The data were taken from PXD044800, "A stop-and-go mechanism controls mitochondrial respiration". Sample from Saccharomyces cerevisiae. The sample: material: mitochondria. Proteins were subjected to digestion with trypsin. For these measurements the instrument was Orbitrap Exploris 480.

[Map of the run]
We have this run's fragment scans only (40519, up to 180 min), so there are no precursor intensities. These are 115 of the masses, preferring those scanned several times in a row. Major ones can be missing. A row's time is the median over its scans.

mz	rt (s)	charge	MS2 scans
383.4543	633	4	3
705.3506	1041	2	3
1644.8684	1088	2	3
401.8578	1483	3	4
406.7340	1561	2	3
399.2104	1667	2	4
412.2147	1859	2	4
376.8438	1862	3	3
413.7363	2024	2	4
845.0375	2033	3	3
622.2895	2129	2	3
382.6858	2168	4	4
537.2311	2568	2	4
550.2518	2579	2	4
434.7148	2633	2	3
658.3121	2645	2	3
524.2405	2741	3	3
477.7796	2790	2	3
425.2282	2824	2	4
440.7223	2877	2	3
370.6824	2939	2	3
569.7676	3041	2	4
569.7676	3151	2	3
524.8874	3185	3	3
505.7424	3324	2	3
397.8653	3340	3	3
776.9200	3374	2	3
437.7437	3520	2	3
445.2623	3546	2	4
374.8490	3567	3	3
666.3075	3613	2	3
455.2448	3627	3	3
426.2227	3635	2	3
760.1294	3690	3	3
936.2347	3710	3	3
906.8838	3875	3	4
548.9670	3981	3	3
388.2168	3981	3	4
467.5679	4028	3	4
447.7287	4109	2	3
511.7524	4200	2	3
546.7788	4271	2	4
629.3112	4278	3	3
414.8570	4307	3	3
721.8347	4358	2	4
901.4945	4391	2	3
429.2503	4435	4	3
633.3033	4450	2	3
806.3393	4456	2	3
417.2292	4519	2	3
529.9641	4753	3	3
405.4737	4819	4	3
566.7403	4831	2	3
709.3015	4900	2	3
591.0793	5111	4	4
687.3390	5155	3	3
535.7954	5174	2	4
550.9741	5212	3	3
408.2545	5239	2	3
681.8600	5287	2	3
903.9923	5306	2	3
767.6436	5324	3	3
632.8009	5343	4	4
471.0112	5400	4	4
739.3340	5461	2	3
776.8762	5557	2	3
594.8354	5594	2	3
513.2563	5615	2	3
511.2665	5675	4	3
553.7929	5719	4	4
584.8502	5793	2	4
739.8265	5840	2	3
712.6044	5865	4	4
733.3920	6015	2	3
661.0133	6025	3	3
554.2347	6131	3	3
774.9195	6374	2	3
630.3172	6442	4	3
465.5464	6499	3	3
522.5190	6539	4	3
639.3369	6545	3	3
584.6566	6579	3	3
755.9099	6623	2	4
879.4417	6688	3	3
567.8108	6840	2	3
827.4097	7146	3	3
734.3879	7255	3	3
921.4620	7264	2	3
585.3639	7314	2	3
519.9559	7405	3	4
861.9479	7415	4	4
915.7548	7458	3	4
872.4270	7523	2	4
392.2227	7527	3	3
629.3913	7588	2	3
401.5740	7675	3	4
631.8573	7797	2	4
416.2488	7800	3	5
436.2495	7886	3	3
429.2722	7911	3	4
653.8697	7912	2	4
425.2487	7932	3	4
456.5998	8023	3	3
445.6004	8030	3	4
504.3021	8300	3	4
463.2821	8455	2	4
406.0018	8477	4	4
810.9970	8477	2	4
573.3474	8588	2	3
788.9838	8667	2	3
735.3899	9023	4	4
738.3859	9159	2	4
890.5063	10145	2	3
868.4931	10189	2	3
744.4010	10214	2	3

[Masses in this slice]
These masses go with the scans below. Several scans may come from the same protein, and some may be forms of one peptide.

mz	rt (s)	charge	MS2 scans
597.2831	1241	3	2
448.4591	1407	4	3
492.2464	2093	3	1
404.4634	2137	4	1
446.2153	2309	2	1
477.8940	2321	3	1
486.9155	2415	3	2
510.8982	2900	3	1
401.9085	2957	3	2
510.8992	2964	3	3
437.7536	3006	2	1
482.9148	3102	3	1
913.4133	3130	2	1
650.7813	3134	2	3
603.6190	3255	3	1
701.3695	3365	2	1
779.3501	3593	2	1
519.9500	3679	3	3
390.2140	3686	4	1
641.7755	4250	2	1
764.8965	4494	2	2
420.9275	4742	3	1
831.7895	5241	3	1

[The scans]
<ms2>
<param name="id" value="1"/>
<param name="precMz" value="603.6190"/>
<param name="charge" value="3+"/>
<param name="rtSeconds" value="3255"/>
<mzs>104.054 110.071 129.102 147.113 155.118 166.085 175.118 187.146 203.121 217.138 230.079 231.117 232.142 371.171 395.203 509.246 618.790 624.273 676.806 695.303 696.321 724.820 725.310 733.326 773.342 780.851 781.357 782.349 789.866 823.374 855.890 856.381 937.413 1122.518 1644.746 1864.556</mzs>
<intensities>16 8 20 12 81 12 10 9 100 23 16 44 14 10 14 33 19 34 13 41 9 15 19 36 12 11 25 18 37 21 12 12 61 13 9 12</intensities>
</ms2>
Peak identities:
- 175.12: y1+
- 232.14: y2+
- 395.20: y3+
- 509.25: y4+
- 624.27: y5+
- 695.30: y6+
- 823.37: y7+
- 937.41: y8+
- 1122.52: y10+
- 618.79: y11++
- 733.33: y13++
- 789.87: y14++
- 231.12: b2+
- 724.82: y13-NH3++
- 781.36: y14-NH3++
- 780.85: b14-NH3++
- 203.12: a2+
- 230.08: internal ND
- 104.05: immonium M
Sequence: VMLNDNGKNQADNYGR (confidence 0.99)

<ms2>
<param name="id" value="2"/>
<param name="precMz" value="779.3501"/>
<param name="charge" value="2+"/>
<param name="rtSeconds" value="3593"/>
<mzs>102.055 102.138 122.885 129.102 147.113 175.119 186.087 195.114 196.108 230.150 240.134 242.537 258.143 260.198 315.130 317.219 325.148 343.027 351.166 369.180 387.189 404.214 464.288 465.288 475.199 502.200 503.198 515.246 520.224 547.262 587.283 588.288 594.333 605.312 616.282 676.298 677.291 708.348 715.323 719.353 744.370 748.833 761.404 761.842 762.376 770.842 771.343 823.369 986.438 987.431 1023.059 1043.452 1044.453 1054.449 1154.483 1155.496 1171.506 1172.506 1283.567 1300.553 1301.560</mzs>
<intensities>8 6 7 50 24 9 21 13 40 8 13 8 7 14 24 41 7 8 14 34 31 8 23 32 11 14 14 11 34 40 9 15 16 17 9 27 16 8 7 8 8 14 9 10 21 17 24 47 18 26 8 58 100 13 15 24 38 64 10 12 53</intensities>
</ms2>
Peak identities:
- 175.12: y1+
- 547.26: y5+
- 676.30: y6+
- 823.37: y7+
- 986.44: y8+
- 1043.45: y9+
- 1171.51: y10+
- 1300.55: y11+
- 258.14: b2+
- 387.19: b3+
- 515.25: b4+
- 1154.48: y10-NH3+
- 240.13: b2-H2O+
- 369.18: b3-H2O+
- 102.06: a1+
- 230.15: a2+
- 770.84: prec-NH3++
- 315.13: internal EQG
- 771.34: prec-NH3++ 13C
Sequence: [Formyl]-TKEQGYFEGNNSR (confidence 0.65); alternatively TK[Formyl]EQGYFEGNNSR (confidence 0.20); alternatively anything else (confidence 0.15)
The site of the modification is ambiguous.

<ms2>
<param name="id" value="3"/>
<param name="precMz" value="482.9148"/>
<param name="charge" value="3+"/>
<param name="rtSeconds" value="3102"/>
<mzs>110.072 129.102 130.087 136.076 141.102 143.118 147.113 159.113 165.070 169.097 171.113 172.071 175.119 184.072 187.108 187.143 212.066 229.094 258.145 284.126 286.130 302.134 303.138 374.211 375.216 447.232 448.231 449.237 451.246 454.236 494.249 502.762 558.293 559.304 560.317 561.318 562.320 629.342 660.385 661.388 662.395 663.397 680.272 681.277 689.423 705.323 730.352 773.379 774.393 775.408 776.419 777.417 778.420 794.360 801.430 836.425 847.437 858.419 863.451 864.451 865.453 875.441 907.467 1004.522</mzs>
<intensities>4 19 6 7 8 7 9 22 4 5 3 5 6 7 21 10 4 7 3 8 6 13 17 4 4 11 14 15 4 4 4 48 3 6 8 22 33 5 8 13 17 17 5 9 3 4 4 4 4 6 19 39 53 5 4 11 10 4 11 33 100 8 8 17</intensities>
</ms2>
Peak identities:
- 147.11: y1+
- 836.43: y6+
- 907.47: y7+
- 454.24: y7++
- 1004.52: y8+
- 502.76: y8++
- 559.30: y9++
- 229.09: b2+
- 129.10: y1-H2O+
- 130.09: y1-NH3+
- 258.15: y2-NH3+
- 494.25: y8-NH3++
- 212.07: b2-NH3+
Sequence: NNTIPANW[Trp->Kynurenin]KEQK (confidence 0.85); alternatively anything else (confidence 0.15)

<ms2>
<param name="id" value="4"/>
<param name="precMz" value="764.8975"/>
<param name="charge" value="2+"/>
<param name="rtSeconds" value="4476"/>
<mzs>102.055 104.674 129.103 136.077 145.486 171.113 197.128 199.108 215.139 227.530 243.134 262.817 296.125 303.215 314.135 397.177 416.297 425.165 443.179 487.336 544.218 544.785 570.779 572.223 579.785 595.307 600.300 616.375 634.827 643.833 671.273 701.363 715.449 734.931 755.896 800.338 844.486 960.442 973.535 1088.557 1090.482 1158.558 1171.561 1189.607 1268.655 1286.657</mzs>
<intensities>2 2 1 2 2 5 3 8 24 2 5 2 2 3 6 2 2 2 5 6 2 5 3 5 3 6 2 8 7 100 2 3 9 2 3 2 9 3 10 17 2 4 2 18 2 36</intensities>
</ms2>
Peak identities:
- 303.22: y2+
- 416.30: y3+
- 487.34: y4+
- 616.38: y5+
- 715.45: y6+
- 844.49: y7+
- 973.54: y8+
- 1088.56: y9+
- 544.79: y9++
- 1189.61: y10+
- 595.31: y10++
- 1286.66: y11+
- 643.83: y11++
- 243.13: b2+
- 129.10: y1-H2O+
- 1268.66: y11-H2O+
- 634.83: y11-H2O++
- 102.06: a1+
- 215.14: a2+
- 755.90: prec-H2O++
- 171.11: internal PT-CO
- 199.11: internal PT
- 296.13: internal PTD-H2O
- 314.14: internal PTD
- 443.18: internal PTDE
- 572.22: internal PTDEE
Sequence: EIPTDEEVEAIRK (confidence 0.99)

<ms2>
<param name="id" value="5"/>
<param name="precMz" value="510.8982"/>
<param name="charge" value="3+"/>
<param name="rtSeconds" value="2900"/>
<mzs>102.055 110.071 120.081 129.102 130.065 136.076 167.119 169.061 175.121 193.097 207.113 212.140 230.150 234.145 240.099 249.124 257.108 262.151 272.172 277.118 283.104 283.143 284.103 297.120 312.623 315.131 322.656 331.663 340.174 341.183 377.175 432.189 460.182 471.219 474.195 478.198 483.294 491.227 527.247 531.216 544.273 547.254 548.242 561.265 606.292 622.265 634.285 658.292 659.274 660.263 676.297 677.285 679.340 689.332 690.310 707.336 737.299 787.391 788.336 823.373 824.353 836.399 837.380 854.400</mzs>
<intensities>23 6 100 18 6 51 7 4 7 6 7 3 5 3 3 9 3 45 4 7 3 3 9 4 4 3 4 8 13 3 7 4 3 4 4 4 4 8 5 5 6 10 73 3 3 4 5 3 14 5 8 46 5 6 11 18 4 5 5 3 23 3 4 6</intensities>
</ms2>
Peak identities:
- 175.12: y1+
- 262.15: y2+
- 377.18: y3+
- 548.24: y5+
- 677.29: y6+
- 824.35: y7+
- 230.15: b2+
- 544.27: b5+
- 707.34: b6+
- 854.40: b7+
- 474.20: y4-NH3+
- 531.22: y5-NH3+
- 659.27: y6-H2O+
- 660.26: y6-NH3+
- 212.14: b2-H2O+
- 341.18: b3-H2O+
- 527.25: b5-NH3+
- 689.33: b6-H2O+
- 690.31: b6-NH3+
- 836.40: b7-H2O+
- 837.38: b7-NH3+
- 679.34: a6+
- 249.12: internal FE-CO
- 277.12: internal FE
- 297.12: internal EQG-H2O
- 315.13: internal EQG
- 102.06: immonium E
- 120.08: immonium F
- 136.08: immonium Y
Sequence: TKEQGYFEGNN[Deamidated]SR (confidence 0.95)

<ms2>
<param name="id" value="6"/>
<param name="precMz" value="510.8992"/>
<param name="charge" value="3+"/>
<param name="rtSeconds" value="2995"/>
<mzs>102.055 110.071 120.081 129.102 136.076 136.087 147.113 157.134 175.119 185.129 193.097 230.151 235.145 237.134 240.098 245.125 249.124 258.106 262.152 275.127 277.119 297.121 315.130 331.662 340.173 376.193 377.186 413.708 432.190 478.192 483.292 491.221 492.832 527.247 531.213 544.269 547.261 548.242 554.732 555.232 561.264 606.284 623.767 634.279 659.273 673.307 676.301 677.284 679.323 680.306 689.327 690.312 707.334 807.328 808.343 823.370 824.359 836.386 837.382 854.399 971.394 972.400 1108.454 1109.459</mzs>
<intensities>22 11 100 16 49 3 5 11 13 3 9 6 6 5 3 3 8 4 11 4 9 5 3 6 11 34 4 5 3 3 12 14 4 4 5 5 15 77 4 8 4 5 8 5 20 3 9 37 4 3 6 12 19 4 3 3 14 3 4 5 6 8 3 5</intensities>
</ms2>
The same precursor as scan 5, but 2 min later. A modification may sit on another residue here, which would move the fragments between the two sites. Shared peaks include scan 5's b5+, b6+, b7+, y1+, y2+, y5+, y6+ and y7+.
Peak identities:
- 175.12: y1+
- 262.15: y2+
- 376.19: y3+
- 491.22: y4+
- 548.24: y5+
- 677.28: y6+
- 824.36: y7+
- 230.15: b2+
- 544.27: b5+
- 707.33: b6+
- 854.40: b7+
- 245.13: y2-NH3+
- 531.21: y5-NH3+
- 659.27: y6-H2O+
- 807.33: y7-NH3+
- 527.25: b5-NH3+
- 689.33: b6-H2O+
- 690.31: b6-NH3+
- 836.39: b7-H2O+
- 837.38: b7-NH3+
- 240.10: internal EQ-H2O
- 249.12: internal FE-CO
- 258.11: internal EQ
- 277.12: internal FE
- 297.12: internal EQG-H2O
- 315.13: internal EQG
- 478.19: internal EQGY
- 102.06: immonium E
- 120.08: immonium F
- 136.08: immonium Y
Sequence: TKEQGYFEGN[Deamidated]NSR (confidence 0.85); alternatively TKEQGYFEGNN[Deamidated]SR (confidence 0.10)
The site of the modification is ambiguous.

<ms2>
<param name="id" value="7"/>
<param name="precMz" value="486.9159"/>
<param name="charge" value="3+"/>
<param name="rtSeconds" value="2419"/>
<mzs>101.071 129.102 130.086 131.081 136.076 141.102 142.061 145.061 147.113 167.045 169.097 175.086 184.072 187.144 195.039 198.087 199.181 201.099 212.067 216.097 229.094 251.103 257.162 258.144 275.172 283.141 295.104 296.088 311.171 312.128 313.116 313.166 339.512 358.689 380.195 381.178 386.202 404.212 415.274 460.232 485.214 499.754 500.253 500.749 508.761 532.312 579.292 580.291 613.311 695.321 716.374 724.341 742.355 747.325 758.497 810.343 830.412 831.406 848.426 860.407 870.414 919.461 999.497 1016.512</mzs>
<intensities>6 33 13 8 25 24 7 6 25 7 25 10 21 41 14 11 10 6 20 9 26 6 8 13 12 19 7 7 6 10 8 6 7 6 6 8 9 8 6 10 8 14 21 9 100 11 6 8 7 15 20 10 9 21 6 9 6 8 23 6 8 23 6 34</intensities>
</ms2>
Compared with scan 3, this peptide measures about 12.00 Da heavier. The peaks in common include scan 3's b2+ and y1+. Shifted by that mass, divided by the ion's charge: that scan's y6+ to 848.43, y7+ to 919.46, y7++ to 460.23, y8+ to 1016.51, y8++ to 508.76.
Peak identities:
- 147.11: y1+
- 275.17: y2+
- 404.21: y3+
- 532.31: y4+
- 848.43: y6+
- 919.46: y7+
- 460.23: y7++
- 1016.51: y8+
- 508.76: y8++
- 229.09: b2+
- 129.10: y1-H2O+
- 130.09: y1-NH3+
- 257.16: y2-H2O+
- 258.14: y2-NH3+
- 386.20: y3-H2O+
- 716.37: y5-H2O+
- 358.69: y5-H2O++
- 830.41: y6-H2O+
- 831.41: y6-NH3+
- 999.50: y8-NH3+
- 499.75: y8-H2O++
- 500.25: y8-NH3++
- 212.07: b2-NH3+
- 312.13: b3-H2O+
- 313.12: b3-NH3+
- 201.10: a2+
- 141.10: internal PA-CO
- 169.10: internal PA
- 198.09: internal NT-H2O
- 216.10: internal NT
- 283.14: internal PAN
- 485.21: internal PANW[Oxidation]
- 613.31: internal PANW[Oxidation]K
- 742.36: internal PANW[Oxidation]KE
- 101.07: immonium Q
Sequence: NNTIPANW[Oxidation]KEQK (confidence 0.75); alternatively anything else (confidence 0.25)

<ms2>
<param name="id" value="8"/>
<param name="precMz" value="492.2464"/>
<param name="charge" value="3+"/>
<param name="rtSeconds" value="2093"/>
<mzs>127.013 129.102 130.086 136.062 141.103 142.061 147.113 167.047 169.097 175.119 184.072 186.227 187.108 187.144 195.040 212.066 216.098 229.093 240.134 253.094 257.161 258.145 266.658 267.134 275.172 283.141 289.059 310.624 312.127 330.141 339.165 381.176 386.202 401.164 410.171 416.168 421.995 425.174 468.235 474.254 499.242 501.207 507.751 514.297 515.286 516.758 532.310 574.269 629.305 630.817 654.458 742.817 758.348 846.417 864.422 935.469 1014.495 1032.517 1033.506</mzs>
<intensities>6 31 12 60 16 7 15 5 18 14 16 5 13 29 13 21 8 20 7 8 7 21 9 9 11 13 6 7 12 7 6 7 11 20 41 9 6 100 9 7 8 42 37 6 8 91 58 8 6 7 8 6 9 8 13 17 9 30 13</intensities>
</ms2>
Against scan 3, this peptide measures about 27.99 Da heavier. The peaks in common include that scan's b2+ and y1+. Moved by the same mass, divided by the ion's charge: that scan's y6+ to 864.42, y7+ to 935.47, y7++ to 468.24, y8+ to 1032.52, y8++ to 516.76.
Peak identities:
- 147.11: y1+
- 275.17: y2+
- 532.31: y4+
- 266.66: y4++
- 864.42: y6+
- 935.47: y7+
- 468.24: y7++
- 1032.52: y8+
- 516.76: y8++
- 229.09: b2+
- 330.14: b3+
- 129.10: y1-H2O+
- 130.09: y1-NH3+
- 257.16: y2-H2O+
- 258.15: y2-NH3+
- 386.20: y3-H2O+
- 514.30: y4-H2O+
- 515.29: y4-NH3+
- 846.42: y6-H2O+
- 1014.50: y8-H2O+
- 507.75: y8-H2O++
- 212.07: b2-NH3+
- 312.13: b3-H2O+
- 141.10: internal PA-CO
- 169.10: internal PA
- 216.10: internal NT
- 283.14: internal PAN
- 501.21: internal PANW[Dioxidation]
- 629.31: internal PANW[Dioxidation]K
- 758.35: internal PANW[Dioxidation]KE
Sequence: NNTIPANW[Dioxidation]KEQK (confidence 0.90)

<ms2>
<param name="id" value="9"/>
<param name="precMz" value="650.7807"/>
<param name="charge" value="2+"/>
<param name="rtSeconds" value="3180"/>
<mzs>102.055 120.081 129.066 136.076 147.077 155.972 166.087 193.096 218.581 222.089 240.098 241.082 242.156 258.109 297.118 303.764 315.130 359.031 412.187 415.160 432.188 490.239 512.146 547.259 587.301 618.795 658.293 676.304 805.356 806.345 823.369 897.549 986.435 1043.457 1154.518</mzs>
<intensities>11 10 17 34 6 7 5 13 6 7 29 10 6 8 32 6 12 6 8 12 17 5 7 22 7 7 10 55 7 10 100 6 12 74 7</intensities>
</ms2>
Peak identities:
- 490.24: y4+
- 547.26: y5+
- 676.30: y6+
- 823.37: y7+
- 412.19: y7++
- 986.44: y8+
- 1043.46: y9+
- 258.11: b2+
- 315.13: b3+
- 658.29: y6-H2O+
- 805.36: y7-H2O+
- 806.35: y7-NH3+
- 240.10: b2-H2O+
- 241.08: b2-NH3+
- 297.12: b3-H2O+
- 102.06: a1+
- 415.16: internal EGNN
- 120.08: immonium F
- 136.08: immonium Y
Sequence: EQGYFEGNNSR (confidence 0.99)

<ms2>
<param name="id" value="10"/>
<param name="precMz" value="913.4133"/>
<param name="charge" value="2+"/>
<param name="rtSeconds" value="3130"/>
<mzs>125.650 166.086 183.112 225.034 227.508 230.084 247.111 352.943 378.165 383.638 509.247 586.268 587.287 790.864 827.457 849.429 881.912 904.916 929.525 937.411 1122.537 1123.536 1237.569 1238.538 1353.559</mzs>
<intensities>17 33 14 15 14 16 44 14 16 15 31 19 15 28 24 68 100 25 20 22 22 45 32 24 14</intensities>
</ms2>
Compared with scan 1, this peptide measures about 16.98 Da heavier. Recurring here: that scan's y4+, y8+ and y10+.
Peak identities:
- 509.25: y4+
- 937.41: y8+
- 1122.54: y10+
- 1237.57: y11+
- 247.11: b2+
- 183.11: b2-CH4SO+
Sequence: VM[Oxidation]LNDN[Deamidated]GKNQADNYGR (confidence 0.80); alternatively anything else (confidence 0.20)

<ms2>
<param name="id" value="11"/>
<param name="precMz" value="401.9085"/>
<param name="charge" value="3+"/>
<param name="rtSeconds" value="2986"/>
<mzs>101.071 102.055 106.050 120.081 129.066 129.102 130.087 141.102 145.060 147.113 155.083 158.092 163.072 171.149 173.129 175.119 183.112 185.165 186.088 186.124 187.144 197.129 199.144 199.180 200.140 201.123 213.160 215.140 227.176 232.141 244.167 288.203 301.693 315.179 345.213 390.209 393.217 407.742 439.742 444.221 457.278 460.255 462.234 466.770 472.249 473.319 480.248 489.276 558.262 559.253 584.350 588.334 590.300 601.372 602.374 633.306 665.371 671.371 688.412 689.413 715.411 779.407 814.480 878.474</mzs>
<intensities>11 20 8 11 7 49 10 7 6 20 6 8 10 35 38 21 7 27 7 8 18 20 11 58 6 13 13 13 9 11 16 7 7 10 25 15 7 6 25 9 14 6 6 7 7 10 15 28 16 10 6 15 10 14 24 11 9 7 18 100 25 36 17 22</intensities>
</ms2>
Peak identities:
- 147.11: y1+
- 393.22: y3+
- 480.25: y4+
- 665.37: y5+
- 779.41: y6+
- 390.21: y6++
- 878.47: y7+
- 439.74: y7++
- 489.28: y8++
- 227.18: b2+
- 129.10: y1-H2O+
- 130.09: y1-NH3+
- 462.23: y4-H2O+
- 601.37: y5-CH4SO+
- 715.41: y6-CH4SO+
- 814.48: y7-CH4SO+
- 407.74: y7-CH4SO++
- 457.28: y8-CH4SO++
- 199.18: a2+
Sequence: LIVVNK[Carbamidomethyl]SM[Oxidation]VK (confidence 0.90)

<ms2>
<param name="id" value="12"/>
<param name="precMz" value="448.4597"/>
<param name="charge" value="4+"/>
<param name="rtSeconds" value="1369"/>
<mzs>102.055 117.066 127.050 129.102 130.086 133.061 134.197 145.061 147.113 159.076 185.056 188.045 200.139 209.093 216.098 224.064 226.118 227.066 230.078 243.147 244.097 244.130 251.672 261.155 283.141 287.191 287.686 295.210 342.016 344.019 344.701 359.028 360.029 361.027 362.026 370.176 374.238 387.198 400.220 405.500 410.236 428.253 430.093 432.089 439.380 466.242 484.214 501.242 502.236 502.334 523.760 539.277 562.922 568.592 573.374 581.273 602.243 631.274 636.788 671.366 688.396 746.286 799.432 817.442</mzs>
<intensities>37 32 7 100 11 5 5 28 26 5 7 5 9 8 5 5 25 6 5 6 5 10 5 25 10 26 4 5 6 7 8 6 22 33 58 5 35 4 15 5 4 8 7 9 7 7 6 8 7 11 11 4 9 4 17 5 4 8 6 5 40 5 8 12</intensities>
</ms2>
Peak identities:
- 147.11: y1+
- 261.16: y2+
- 374.24: y3+
- 502.33: y4+
- 251.67: y4++
- 573.37: y5+
- 287.19: y5++
- 688.40: y6+
- 344.70: y6++
- 817.44: y7+
- 466.24: y8++
- 523.76: y9++
- 581.27: y10++
- 568.59: y15+++
- 145.06: b2+
- 387.20: b4+
- 501.24: b5+
- 129.10: y1-H2O+
- 130.09: y1-NH3+
- 243.15: y2-H2O+
- 244.13: y2-NH3+
- 671.37: y6-NH3+
- 799.43: y7-H2O+
- 400.22: y7-H2O++
- 636.79: y11-H2O++
- 127.05: b2-H2O+
- 370.18: b4-NH3+
- 484.21: b5-NH3+
- 117.07: a2+
- 200.14: internal AK
- 230.08: internal N[Deamidated]N
- 428.25: internal DAKL
- 102.06: immonium E
Sequence: SGNKNEDN[Deamidated]NEDAKLNK (confidence 0.80); alternatively SGNKNEDNN[Deamidated]EDAKLNK (confidence 0.15)
The site of the modification is ambiguous.

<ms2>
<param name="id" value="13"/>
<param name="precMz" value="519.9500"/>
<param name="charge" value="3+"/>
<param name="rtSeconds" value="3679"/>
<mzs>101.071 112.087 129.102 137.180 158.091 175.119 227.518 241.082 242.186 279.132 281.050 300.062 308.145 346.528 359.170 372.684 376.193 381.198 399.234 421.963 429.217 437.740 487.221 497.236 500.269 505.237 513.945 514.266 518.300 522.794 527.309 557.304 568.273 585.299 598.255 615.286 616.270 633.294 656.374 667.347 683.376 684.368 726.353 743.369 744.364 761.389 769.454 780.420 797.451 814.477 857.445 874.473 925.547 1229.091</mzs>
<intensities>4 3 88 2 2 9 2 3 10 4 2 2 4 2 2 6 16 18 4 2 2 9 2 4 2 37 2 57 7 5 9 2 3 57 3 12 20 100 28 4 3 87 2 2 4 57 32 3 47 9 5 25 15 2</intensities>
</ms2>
Peak identities:
- 175.12: y1+
- 376.19: y3+
- 505.24: y4+
- 633.29: y5+
- 761.39: y6+
- 381.20: y6++
- 874.47: y7+
- 437.74: y7++
- 522.79: y9++
- 399.23: b3+
- 514.27: b4+
- 585.30: b5+
- 684.37: b6+
- 797.45: b7+
- 925.55: b8+
- 527.31: b9++
- 158.09: y1-NH3+
- 359.17: y3-NH3+
- 487.22: y4-H2O+
- 615.29: y5-H2O+
- 616.27: y5-NH3+
- 308.15: y5-H2O++
- 744.36: y6-NH3+
- 372.68: y6-NH3++
- 857.45: y7-NH3+
- 497.24: b4-NH3+
- 568.27: b5-NH3+
- 667.35: b6-NH3+
- 780.42: b7-NH3+
- 518.30: b9-H2O++
- 557.30: a5+
- 656.37: a6+
- 769.45: a7+
- 513.95: prec-H2O+++
- 242.19: internal LK
- 101.07: immonium Q
- 112.09: immonium R-NH3
Sequence: RLEDAVLKQESNR (confidence 0.99)

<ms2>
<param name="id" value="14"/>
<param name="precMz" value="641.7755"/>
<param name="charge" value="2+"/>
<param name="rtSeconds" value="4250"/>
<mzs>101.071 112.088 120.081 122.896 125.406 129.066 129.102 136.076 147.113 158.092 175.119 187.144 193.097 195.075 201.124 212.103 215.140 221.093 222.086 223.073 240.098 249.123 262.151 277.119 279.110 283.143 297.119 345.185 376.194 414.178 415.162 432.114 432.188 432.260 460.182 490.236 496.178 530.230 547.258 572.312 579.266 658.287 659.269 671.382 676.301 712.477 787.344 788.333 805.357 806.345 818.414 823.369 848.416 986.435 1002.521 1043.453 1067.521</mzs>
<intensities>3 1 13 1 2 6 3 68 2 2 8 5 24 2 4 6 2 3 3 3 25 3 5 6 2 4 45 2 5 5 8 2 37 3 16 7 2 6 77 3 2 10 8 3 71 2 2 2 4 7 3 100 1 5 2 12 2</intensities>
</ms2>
Against scan 9, the neutral mass is about 18.01 Da lighter. Recurring here: scan 9's y4+, y5+, y6+, y7+, y8+ and y9+. Shifted by that mass: scan 9's b2+ to 240.10, b3+ to 297.12.
Peak identities:
- 175.12: y1+
- 262.15: y2+
- 376.19: y3+
- 490.24: y4+
- 547.26: y5+
- 676.30: y6+
- 823.37: y7+
- 986.44: y8+
- 1043.45: y9+
- 240.10: b2+
- 297.12: b3+
- 460.18: b4+
- 158.09: y1-NH3+
- 530.23: y5-NH3+
- 658.29: y6-H2O+
- 659.27: y6-NH3+
- 805.36: y7-H2O+
- 806.35: y7-NH3+
- 222.09: b2-H2O+
- 223.07: b2-NH3+
- 279.11: b3-H2O+
- 212.10: a2+
- 432.19: a4+
- 193.10: internal GY-CO
- 221.09: internal GY
- 249.12: internal FE-CO
- 277.12: internal FE
- 101.07: immonium Q
- 112.09: immonium R-NH3
- 120.08: immonium F
- 136.08: immonium Y
Sequence: [Glu->pyro-Glu]-EQGYFEGNNSR (confidence 0.75); alternatively anything else (confidence 0.25)

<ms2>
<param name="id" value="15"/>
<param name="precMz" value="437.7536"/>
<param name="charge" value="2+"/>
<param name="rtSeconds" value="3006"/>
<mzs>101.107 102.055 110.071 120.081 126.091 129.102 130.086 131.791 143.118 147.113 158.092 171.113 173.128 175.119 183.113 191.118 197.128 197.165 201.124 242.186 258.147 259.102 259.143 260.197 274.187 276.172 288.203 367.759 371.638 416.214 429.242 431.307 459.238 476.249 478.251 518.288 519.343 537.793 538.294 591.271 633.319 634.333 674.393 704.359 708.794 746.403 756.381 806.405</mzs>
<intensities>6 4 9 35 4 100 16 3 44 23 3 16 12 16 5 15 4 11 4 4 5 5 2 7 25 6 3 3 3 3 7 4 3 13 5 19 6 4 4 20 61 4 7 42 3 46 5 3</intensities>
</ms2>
Peak identities:
- 175.12: y1+
- 288.20: y2+
- 518.29: y4+
- 633.32: y5+
- 746.40: y6+
- 242.19: b2+
- 158.09: y1-NH3+
- 101.11: a1+
- 429.24: prec-NH3++
Sequence: KIDE[Methyl]SIR (confidence 0.85); alternatively anything else (confidence 0.15)

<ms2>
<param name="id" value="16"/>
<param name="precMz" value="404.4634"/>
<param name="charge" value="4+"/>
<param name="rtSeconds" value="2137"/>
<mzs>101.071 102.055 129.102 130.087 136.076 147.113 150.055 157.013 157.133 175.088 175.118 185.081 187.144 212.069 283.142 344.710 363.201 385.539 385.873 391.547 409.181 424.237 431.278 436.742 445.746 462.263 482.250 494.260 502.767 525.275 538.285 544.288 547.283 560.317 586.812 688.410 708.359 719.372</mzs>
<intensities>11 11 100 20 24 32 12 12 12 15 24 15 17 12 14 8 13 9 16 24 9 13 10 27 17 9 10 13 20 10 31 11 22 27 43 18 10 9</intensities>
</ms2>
Peak identities:
- 175.12: y1+
- 431.28: y3+
- 560.32: y4+
- 688.41: y5+
- 344.71: y5++
- 445.75: y6++
- 502.77: y7++
- 538.29: y8++
- 586.81: y9++
- 391.55: y9+++
- 436.74: y6-H2O++
- 494.26: y7-NH3++
- 212.07: b2-NH3+
- 283.14: internal PAN
- 101.07: immonium Q
- 102.06: immonium E
Sequence: NNTIPANW[Oxidation]KEQKR (confidence 0.90)

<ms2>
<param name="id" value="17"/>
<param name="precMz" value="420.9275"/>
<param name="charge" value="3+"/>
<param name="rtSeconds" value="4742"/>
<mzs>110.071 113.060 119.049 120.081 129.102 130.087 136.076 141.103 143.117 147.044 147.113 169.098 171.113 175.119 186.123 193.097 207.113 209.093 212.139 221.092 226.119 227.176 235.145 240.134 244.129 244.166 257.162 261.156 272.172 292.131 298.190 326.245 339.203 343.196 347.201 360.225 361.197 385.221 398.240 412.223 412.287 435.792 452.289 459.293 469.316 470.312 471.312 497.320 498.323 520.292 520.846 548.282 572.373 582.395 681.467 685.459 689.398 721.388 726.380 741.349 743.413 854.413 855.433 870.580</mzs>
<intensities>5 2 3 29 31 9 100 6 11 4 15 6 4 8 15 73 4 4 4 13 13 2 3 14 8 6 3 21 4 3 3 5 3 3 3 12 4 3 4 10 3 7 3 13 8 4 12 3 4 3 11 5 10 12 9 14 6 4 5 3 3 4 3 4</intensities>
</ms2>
Peak identities:
- 147.11: y1+
- 261.16: y2+
- 360.23: y3+
- 459.29: y4+
- 572.37: y5+
- 685.46: y6+
- 870.58: y7+
- 435.79: y7++
- 471.31: y8++
- 520.85: y9++
- 221.09: b2+
- 689.40: b6+
- 129.10: y1-H2O+
- 130.09: y1-NH3+
- 244.13: y2-NH3+
- 343.20: y3-NH3+
- 193.10: a2+
- 143.12: internal VA-CO
- 171.11: internal VA
- 227.18: internal LI
- 257.16: internal AK[Carbamidomethyl]
- 326.25: internal LIV
- 469.32: internal VAK[Carbamidomethyl]L
- 136.08: immonium Y
Sequence: GYVAK[Carbamidomethyl]LIVVNK (confidence 0.90)

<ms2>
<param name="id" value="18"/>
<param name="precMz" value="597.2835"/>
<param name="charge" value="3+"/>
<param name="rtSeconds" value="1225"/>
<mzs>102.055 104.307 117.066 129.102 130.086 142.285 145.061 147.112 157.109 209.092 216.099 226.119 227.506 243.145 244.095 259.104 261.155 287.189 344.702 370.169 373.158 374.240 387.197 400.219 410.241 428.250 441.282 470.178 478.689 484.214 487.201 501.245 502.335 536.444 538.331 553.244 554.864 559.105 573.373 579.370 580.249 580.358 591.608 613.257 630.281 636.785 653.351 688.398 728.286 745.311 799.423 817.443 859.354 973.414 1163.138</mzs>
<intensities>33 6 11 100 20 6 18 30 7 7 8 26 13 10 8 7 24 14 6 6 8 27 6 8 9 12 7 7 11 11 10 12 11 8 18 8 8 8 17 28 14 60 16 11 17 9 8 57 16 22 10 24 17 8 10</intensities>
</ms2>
Peak identities:
- 147.11: y1+
- 261.16: y2+
- 374.24: y3+
- 502.34: y4+
- 573.37: y5+
- 287.19: y5++
- 688.40: y6+
- 344.70: y6++
- 817.44: y7+
- 145.06: b2+
- 259.10: b3+
- 387.20: b4+
- 501.25: b5+
- 630.28: b6+
- 745.31: b7+
- 373.16: b7++
- 859.35: b8+
- 487.20: b9++
- 129.10: y1-H2O+
- 130.09: y1-NH3+
- 243.15: y2-H2O+
- 799.42: y7-H2O+
- 400.22: y7-H2O++
- 636.79: y11-NH3++
- 370.17: b4-NH3+
- 484.21: b5-NH3+
- 613.26: b6-NH3+
- 728.29: b7-NH3+
- 478.69: b9-NH3++
- 117.07: a2+
- 591.61: prec-NH3+++
- 216.10: internal NE-CO
- 244.10: internal NE
- 428.25: internal DAKL
- 102.06: immonium E
Sequence: SGNKNEDNNEDAKLNK (confidence 0.99)

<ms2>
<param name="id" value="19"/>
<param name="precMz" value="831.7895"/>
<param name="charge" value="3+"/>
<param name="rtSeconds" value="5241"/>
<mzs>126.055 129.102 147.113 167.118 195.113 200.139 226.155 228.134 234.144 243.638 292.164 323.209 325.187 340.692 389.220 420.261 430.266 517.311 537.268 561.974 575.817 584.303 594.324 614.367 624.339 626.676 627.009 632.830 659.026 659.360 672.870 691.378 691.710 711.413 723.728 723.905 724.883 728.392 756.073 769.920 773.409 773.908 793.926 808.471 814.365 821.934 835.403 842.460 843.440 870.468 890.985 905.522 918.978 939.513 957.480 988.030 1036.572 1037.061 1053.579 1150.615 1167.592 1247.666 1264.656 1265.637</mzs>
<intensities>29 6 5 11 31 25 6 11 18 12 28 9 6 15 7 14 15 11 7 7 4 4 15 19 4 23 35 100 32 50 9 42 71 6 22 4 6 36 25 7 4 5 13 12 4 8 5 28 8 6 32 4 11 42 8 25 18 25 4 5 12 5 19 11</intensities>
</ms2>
Peak identities:
- 147.11: y1+
- 234.14: y2+
- 430.27: y4+
- 728.39: y7+
- 1167.59: y11+
- 584.30: y11++
- 1264.66: y12+
- 632.83: y12++
- 793.93: y15++
- 842.46: y16++
- 890.99: y17++
- 939.51: y18++
- 988.03: y19++
- 1036.57: y20++
- 723.73: y21+++
- 228.13: b2+
- 325.19: b3+
- 129.10: y1-H2O+
- 200.14: a2+
- 292.16: internal PPP
- 323.21: internal PPK
- 389.22: internal PPPP
- 420.26: internal PPPK
- 517.31: internal PPPPK
- 537.27: internal PPLND
- 614.37: internal PPPPPK
Sequence: NIPPPPPPPPPKPPLNDPSNPVSK (confidence 0.99)

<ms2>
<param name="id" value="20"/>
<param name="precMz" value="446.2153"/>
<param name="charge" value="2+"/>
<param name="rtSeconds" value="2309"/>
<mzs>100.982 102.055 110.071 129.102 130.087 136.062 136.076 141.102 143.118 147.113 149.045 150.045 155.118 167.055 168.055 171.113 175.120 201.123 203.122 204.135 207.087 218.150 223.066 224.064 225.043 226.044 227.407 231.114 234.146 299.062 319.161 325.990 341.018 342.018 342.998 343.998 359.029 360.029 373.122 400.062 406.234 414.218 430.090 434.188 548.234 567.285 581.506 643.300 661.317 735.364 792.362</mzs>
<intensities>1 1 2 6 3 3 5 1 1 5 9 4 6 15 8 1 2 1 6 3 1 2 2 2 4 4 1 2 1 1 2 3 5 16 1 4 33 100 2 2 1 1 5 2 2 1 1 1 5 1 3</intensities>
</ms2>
Peak identities:
- 147.11: y1+
- 204.14: y2+
- 319.16: y3+
- 434.19: y4+
- 548.23: y5+
- 661.32: y6+
- 792.36: y7+
- 231.11: b2+
- 129.10: y1-H2O+
- 130.09: y1-NH3+
- 643.30: y6-H2O+
- 203.12: a2+
Sequence: VMLNDN[Deamidated]GK (confidence 0.90)

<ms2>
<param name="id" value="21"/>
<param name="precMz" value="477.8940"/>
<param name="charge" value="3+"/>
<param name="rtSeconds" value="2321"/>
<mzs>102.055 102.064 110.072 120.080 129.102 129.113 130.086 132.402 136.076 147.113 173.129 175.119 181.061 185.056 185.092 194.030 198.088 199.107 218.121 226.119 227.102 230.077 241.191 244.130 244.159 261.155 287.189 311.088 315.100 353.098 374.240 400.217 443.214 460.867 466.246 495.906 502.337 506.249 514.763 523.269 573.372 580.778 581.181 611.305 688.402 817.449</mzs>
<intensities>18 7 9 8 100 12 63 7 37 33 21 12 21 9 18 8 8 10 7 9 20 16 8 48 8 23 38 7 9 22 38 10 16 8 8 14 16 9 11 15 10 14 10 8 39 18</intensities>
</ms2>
Peak identities: -
Sequence: no peptide assigned

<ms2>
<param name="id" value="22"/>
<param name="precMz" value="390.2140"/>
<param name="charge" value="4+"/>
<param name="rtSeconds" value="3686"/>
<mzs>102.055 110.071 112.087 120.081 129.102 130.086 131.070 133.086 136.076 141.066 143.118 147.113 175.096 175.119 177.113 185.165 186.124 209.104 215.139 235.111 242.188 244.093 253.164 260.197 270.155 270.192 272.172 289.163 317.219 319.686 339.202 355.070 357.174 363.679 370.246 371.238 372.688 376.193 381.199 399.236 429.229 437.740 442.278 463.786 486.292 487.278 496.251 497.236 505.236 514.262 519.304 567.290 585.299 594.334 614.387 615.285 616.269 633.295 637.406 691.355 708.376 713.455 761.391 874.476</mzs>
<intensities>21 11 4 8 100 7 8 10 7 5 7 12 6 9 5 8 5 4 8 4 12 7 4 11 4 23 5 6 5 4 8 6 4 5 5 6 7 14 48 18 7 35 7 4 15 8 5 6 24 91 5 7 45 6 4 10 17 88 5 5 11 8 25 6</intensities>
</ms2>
The same neutral mass as scan 13, at another charge and at about the same time. Shared peaks include scan 13's y1+, y3+, y4+, y5+, y6+, y6++, y7+ and y7++.
Peak identities:
- 175.12: y1+
- 289.16: y2+
- 376.19: y3+
- 505.24: y4+
- 633.30: y5+
- 761.39: y6+
- 381.20: y6++
- 874.48: y7+
- 437.74: y7++
- 487.28: y8++
- 270.19: b2+
- 399.24: b3+
- 514.26: b4+
- 585.30: b5+
- 615.29: y5-H2O+
- 616.27: y5-NH3+
- 372.69: y6-NH3++
- 429.23: y7-NH3++
- 253.16: b2-NH3+
- 496.25: b4-H2O+
- 497.24: b4-NH3+
- 567.29: b5-H2O+
- 371.24: a3+
- 242.19: internal LK
- 370.25: internal LKQ
- 102.06: immonium E
- 112.09: immonium R-NH3
Sequence: RLEDAVLKQESNR (confidence 0.99)

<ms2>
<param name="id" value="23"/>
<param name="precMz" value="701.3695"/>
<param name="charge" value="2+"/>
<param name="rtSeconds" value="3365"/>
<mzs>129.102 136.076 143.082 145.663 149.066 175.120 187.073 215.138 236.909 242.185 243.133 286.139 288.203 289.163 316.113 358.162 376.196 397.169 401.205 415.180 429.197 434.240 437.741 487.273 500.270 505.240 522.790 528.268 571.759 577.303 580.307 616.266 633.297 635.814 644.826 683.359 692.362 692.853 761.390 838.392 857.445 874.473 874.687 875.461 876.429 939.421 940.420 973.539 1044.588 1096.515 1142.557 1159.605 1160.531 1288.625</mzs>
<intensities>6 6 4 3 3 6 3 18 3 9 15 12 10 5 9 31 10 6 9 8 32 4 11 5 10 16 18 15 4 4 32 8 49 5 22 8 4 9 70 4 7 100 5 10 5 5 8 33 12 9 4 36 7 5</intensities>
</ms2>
Compared with scan 22, this peptide measures about 156.10 Da lighter. The peaks in common include scan 22's y2+, y3+, y4+, y5+, y6+, y7+, y7++ and y8++. Moved by the same mass: that scan's b3+ to 243.13 (b2+ here), b4+ to 358.16 (b3+ here), b5+ to 429.20 (b4+ here).
Peak identities:
- 175.12: y1+
- 289.16: y2+
- 376.20: y3+
- 505.24: y4+
- 633.30: y5+
- 761.39: y6+
- 874.47: y7+
- 437.74: y7++
- 973.54: y8+
- 487.27: y8++
- 1044.59: y9+
- 522.79: y9++
- 1159.61: y10+
- 580.31: y10++
- 1288.63: y11+
- 644.83: y11++
- 243.13: b2+
- 358.16: b3+
- 429.20: b4+
- 528.27: b5+
- 616.27: y5-NH3+
- 857.45: y7-NH3+
- 1142.56: y10-NH3+
- 635.81: y11-H2O++
- 215.14: a2+
- 401.21: a4+
- 500.27: a5+
- 692.36: prec-H2O++
- 692.85: prec-NH3++
- 187.07: internal DA
- 242.19: internal LK
- 286.14: internal DAV
- 316.11: internal EDA
- 415.18: internal EDAV
Sequence: LEDAVLKQESNR (confidence 0.99)

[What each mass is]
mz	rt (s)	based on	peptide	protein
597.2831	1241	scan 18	SGNKNEDNNEDAKLNK	YTA12
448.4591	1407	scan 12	SGNKNEDN[Deamidated]NEDAKLNK (site uncertain)	YTA12
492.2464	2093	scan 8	NNTIPANW[Dioxidation]KEQK	YTA12
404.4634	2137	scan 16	NNTIPANW[Oxidation]KEQKR	YTA12
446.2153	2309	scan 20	VMLNDN[Deamidated]GK	YTA12
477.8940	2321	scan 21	unlabelled	-
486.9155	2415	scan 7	NNTIPANW[Oxidation]KEQK (uncertain)	YTA12, if the peptide is right
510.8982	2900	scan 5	TKEQGYFEGNN[Deamidated]SR	YTA12
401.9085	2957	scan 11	LIVVNK[Carbamidomethyl]SM[Oxidation]VK	YTA12
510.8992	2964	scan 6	TKEQGYFEGN[Deamidated]NSR (site uncertain)	YTA12
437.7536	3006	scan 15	KIDE[Methyl]SIR	YTA12
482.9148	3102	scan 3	NNTIPANW[Trp->Kynurenin]KEQK	YTA12
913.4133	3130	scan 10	VM[Oxidation]LNDN[Deamidated]GKNQADNYGR (uncertain)	YTA12, if the peptide is right
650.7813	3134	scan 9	EQGYFEGNNSR	YTA12
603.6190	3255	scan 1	VMLNDNGKNQADNYGR	YTA12
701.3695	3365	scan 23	LEDAVLKQESNR	YTA12
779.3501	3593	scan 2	[Formyl]-TKEQGYFEGNNSR (site uncertain)	YTA12
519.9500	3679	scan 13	RLEDAVLKQESNR	YTA12
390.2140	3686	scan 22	RLEDAVLKQESNR	YTA12
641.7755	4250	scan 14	[Glu->pyro-Glu]-EQGYFEGNNSR (uncertain)	YTA12, if the peptide is right
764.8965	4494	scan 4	EIPTDEEVEAIRK	YTA12
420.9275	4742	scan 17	GYVAK[Carbamidomethyl]LIVVNK	YTA12
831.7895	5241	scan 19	NIPPPPPPPPPKPPLNDPSNPVSK	YTA12

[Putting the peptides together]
- Scans 1, 2, 3, 4, 5, 6, 8, 9, 11, 12, 13, 15, 16, 17, 18, 19, 20, 22 and 23: 14 peptides of Mitochondrial inner membrane m-AAA protease component YTA12 (YTA12, P40341). These scans cover residues 47-75, 86-118, 140-176 and 219-249 of its 825 residues. Scans 7, 10 and 14 may belong here too.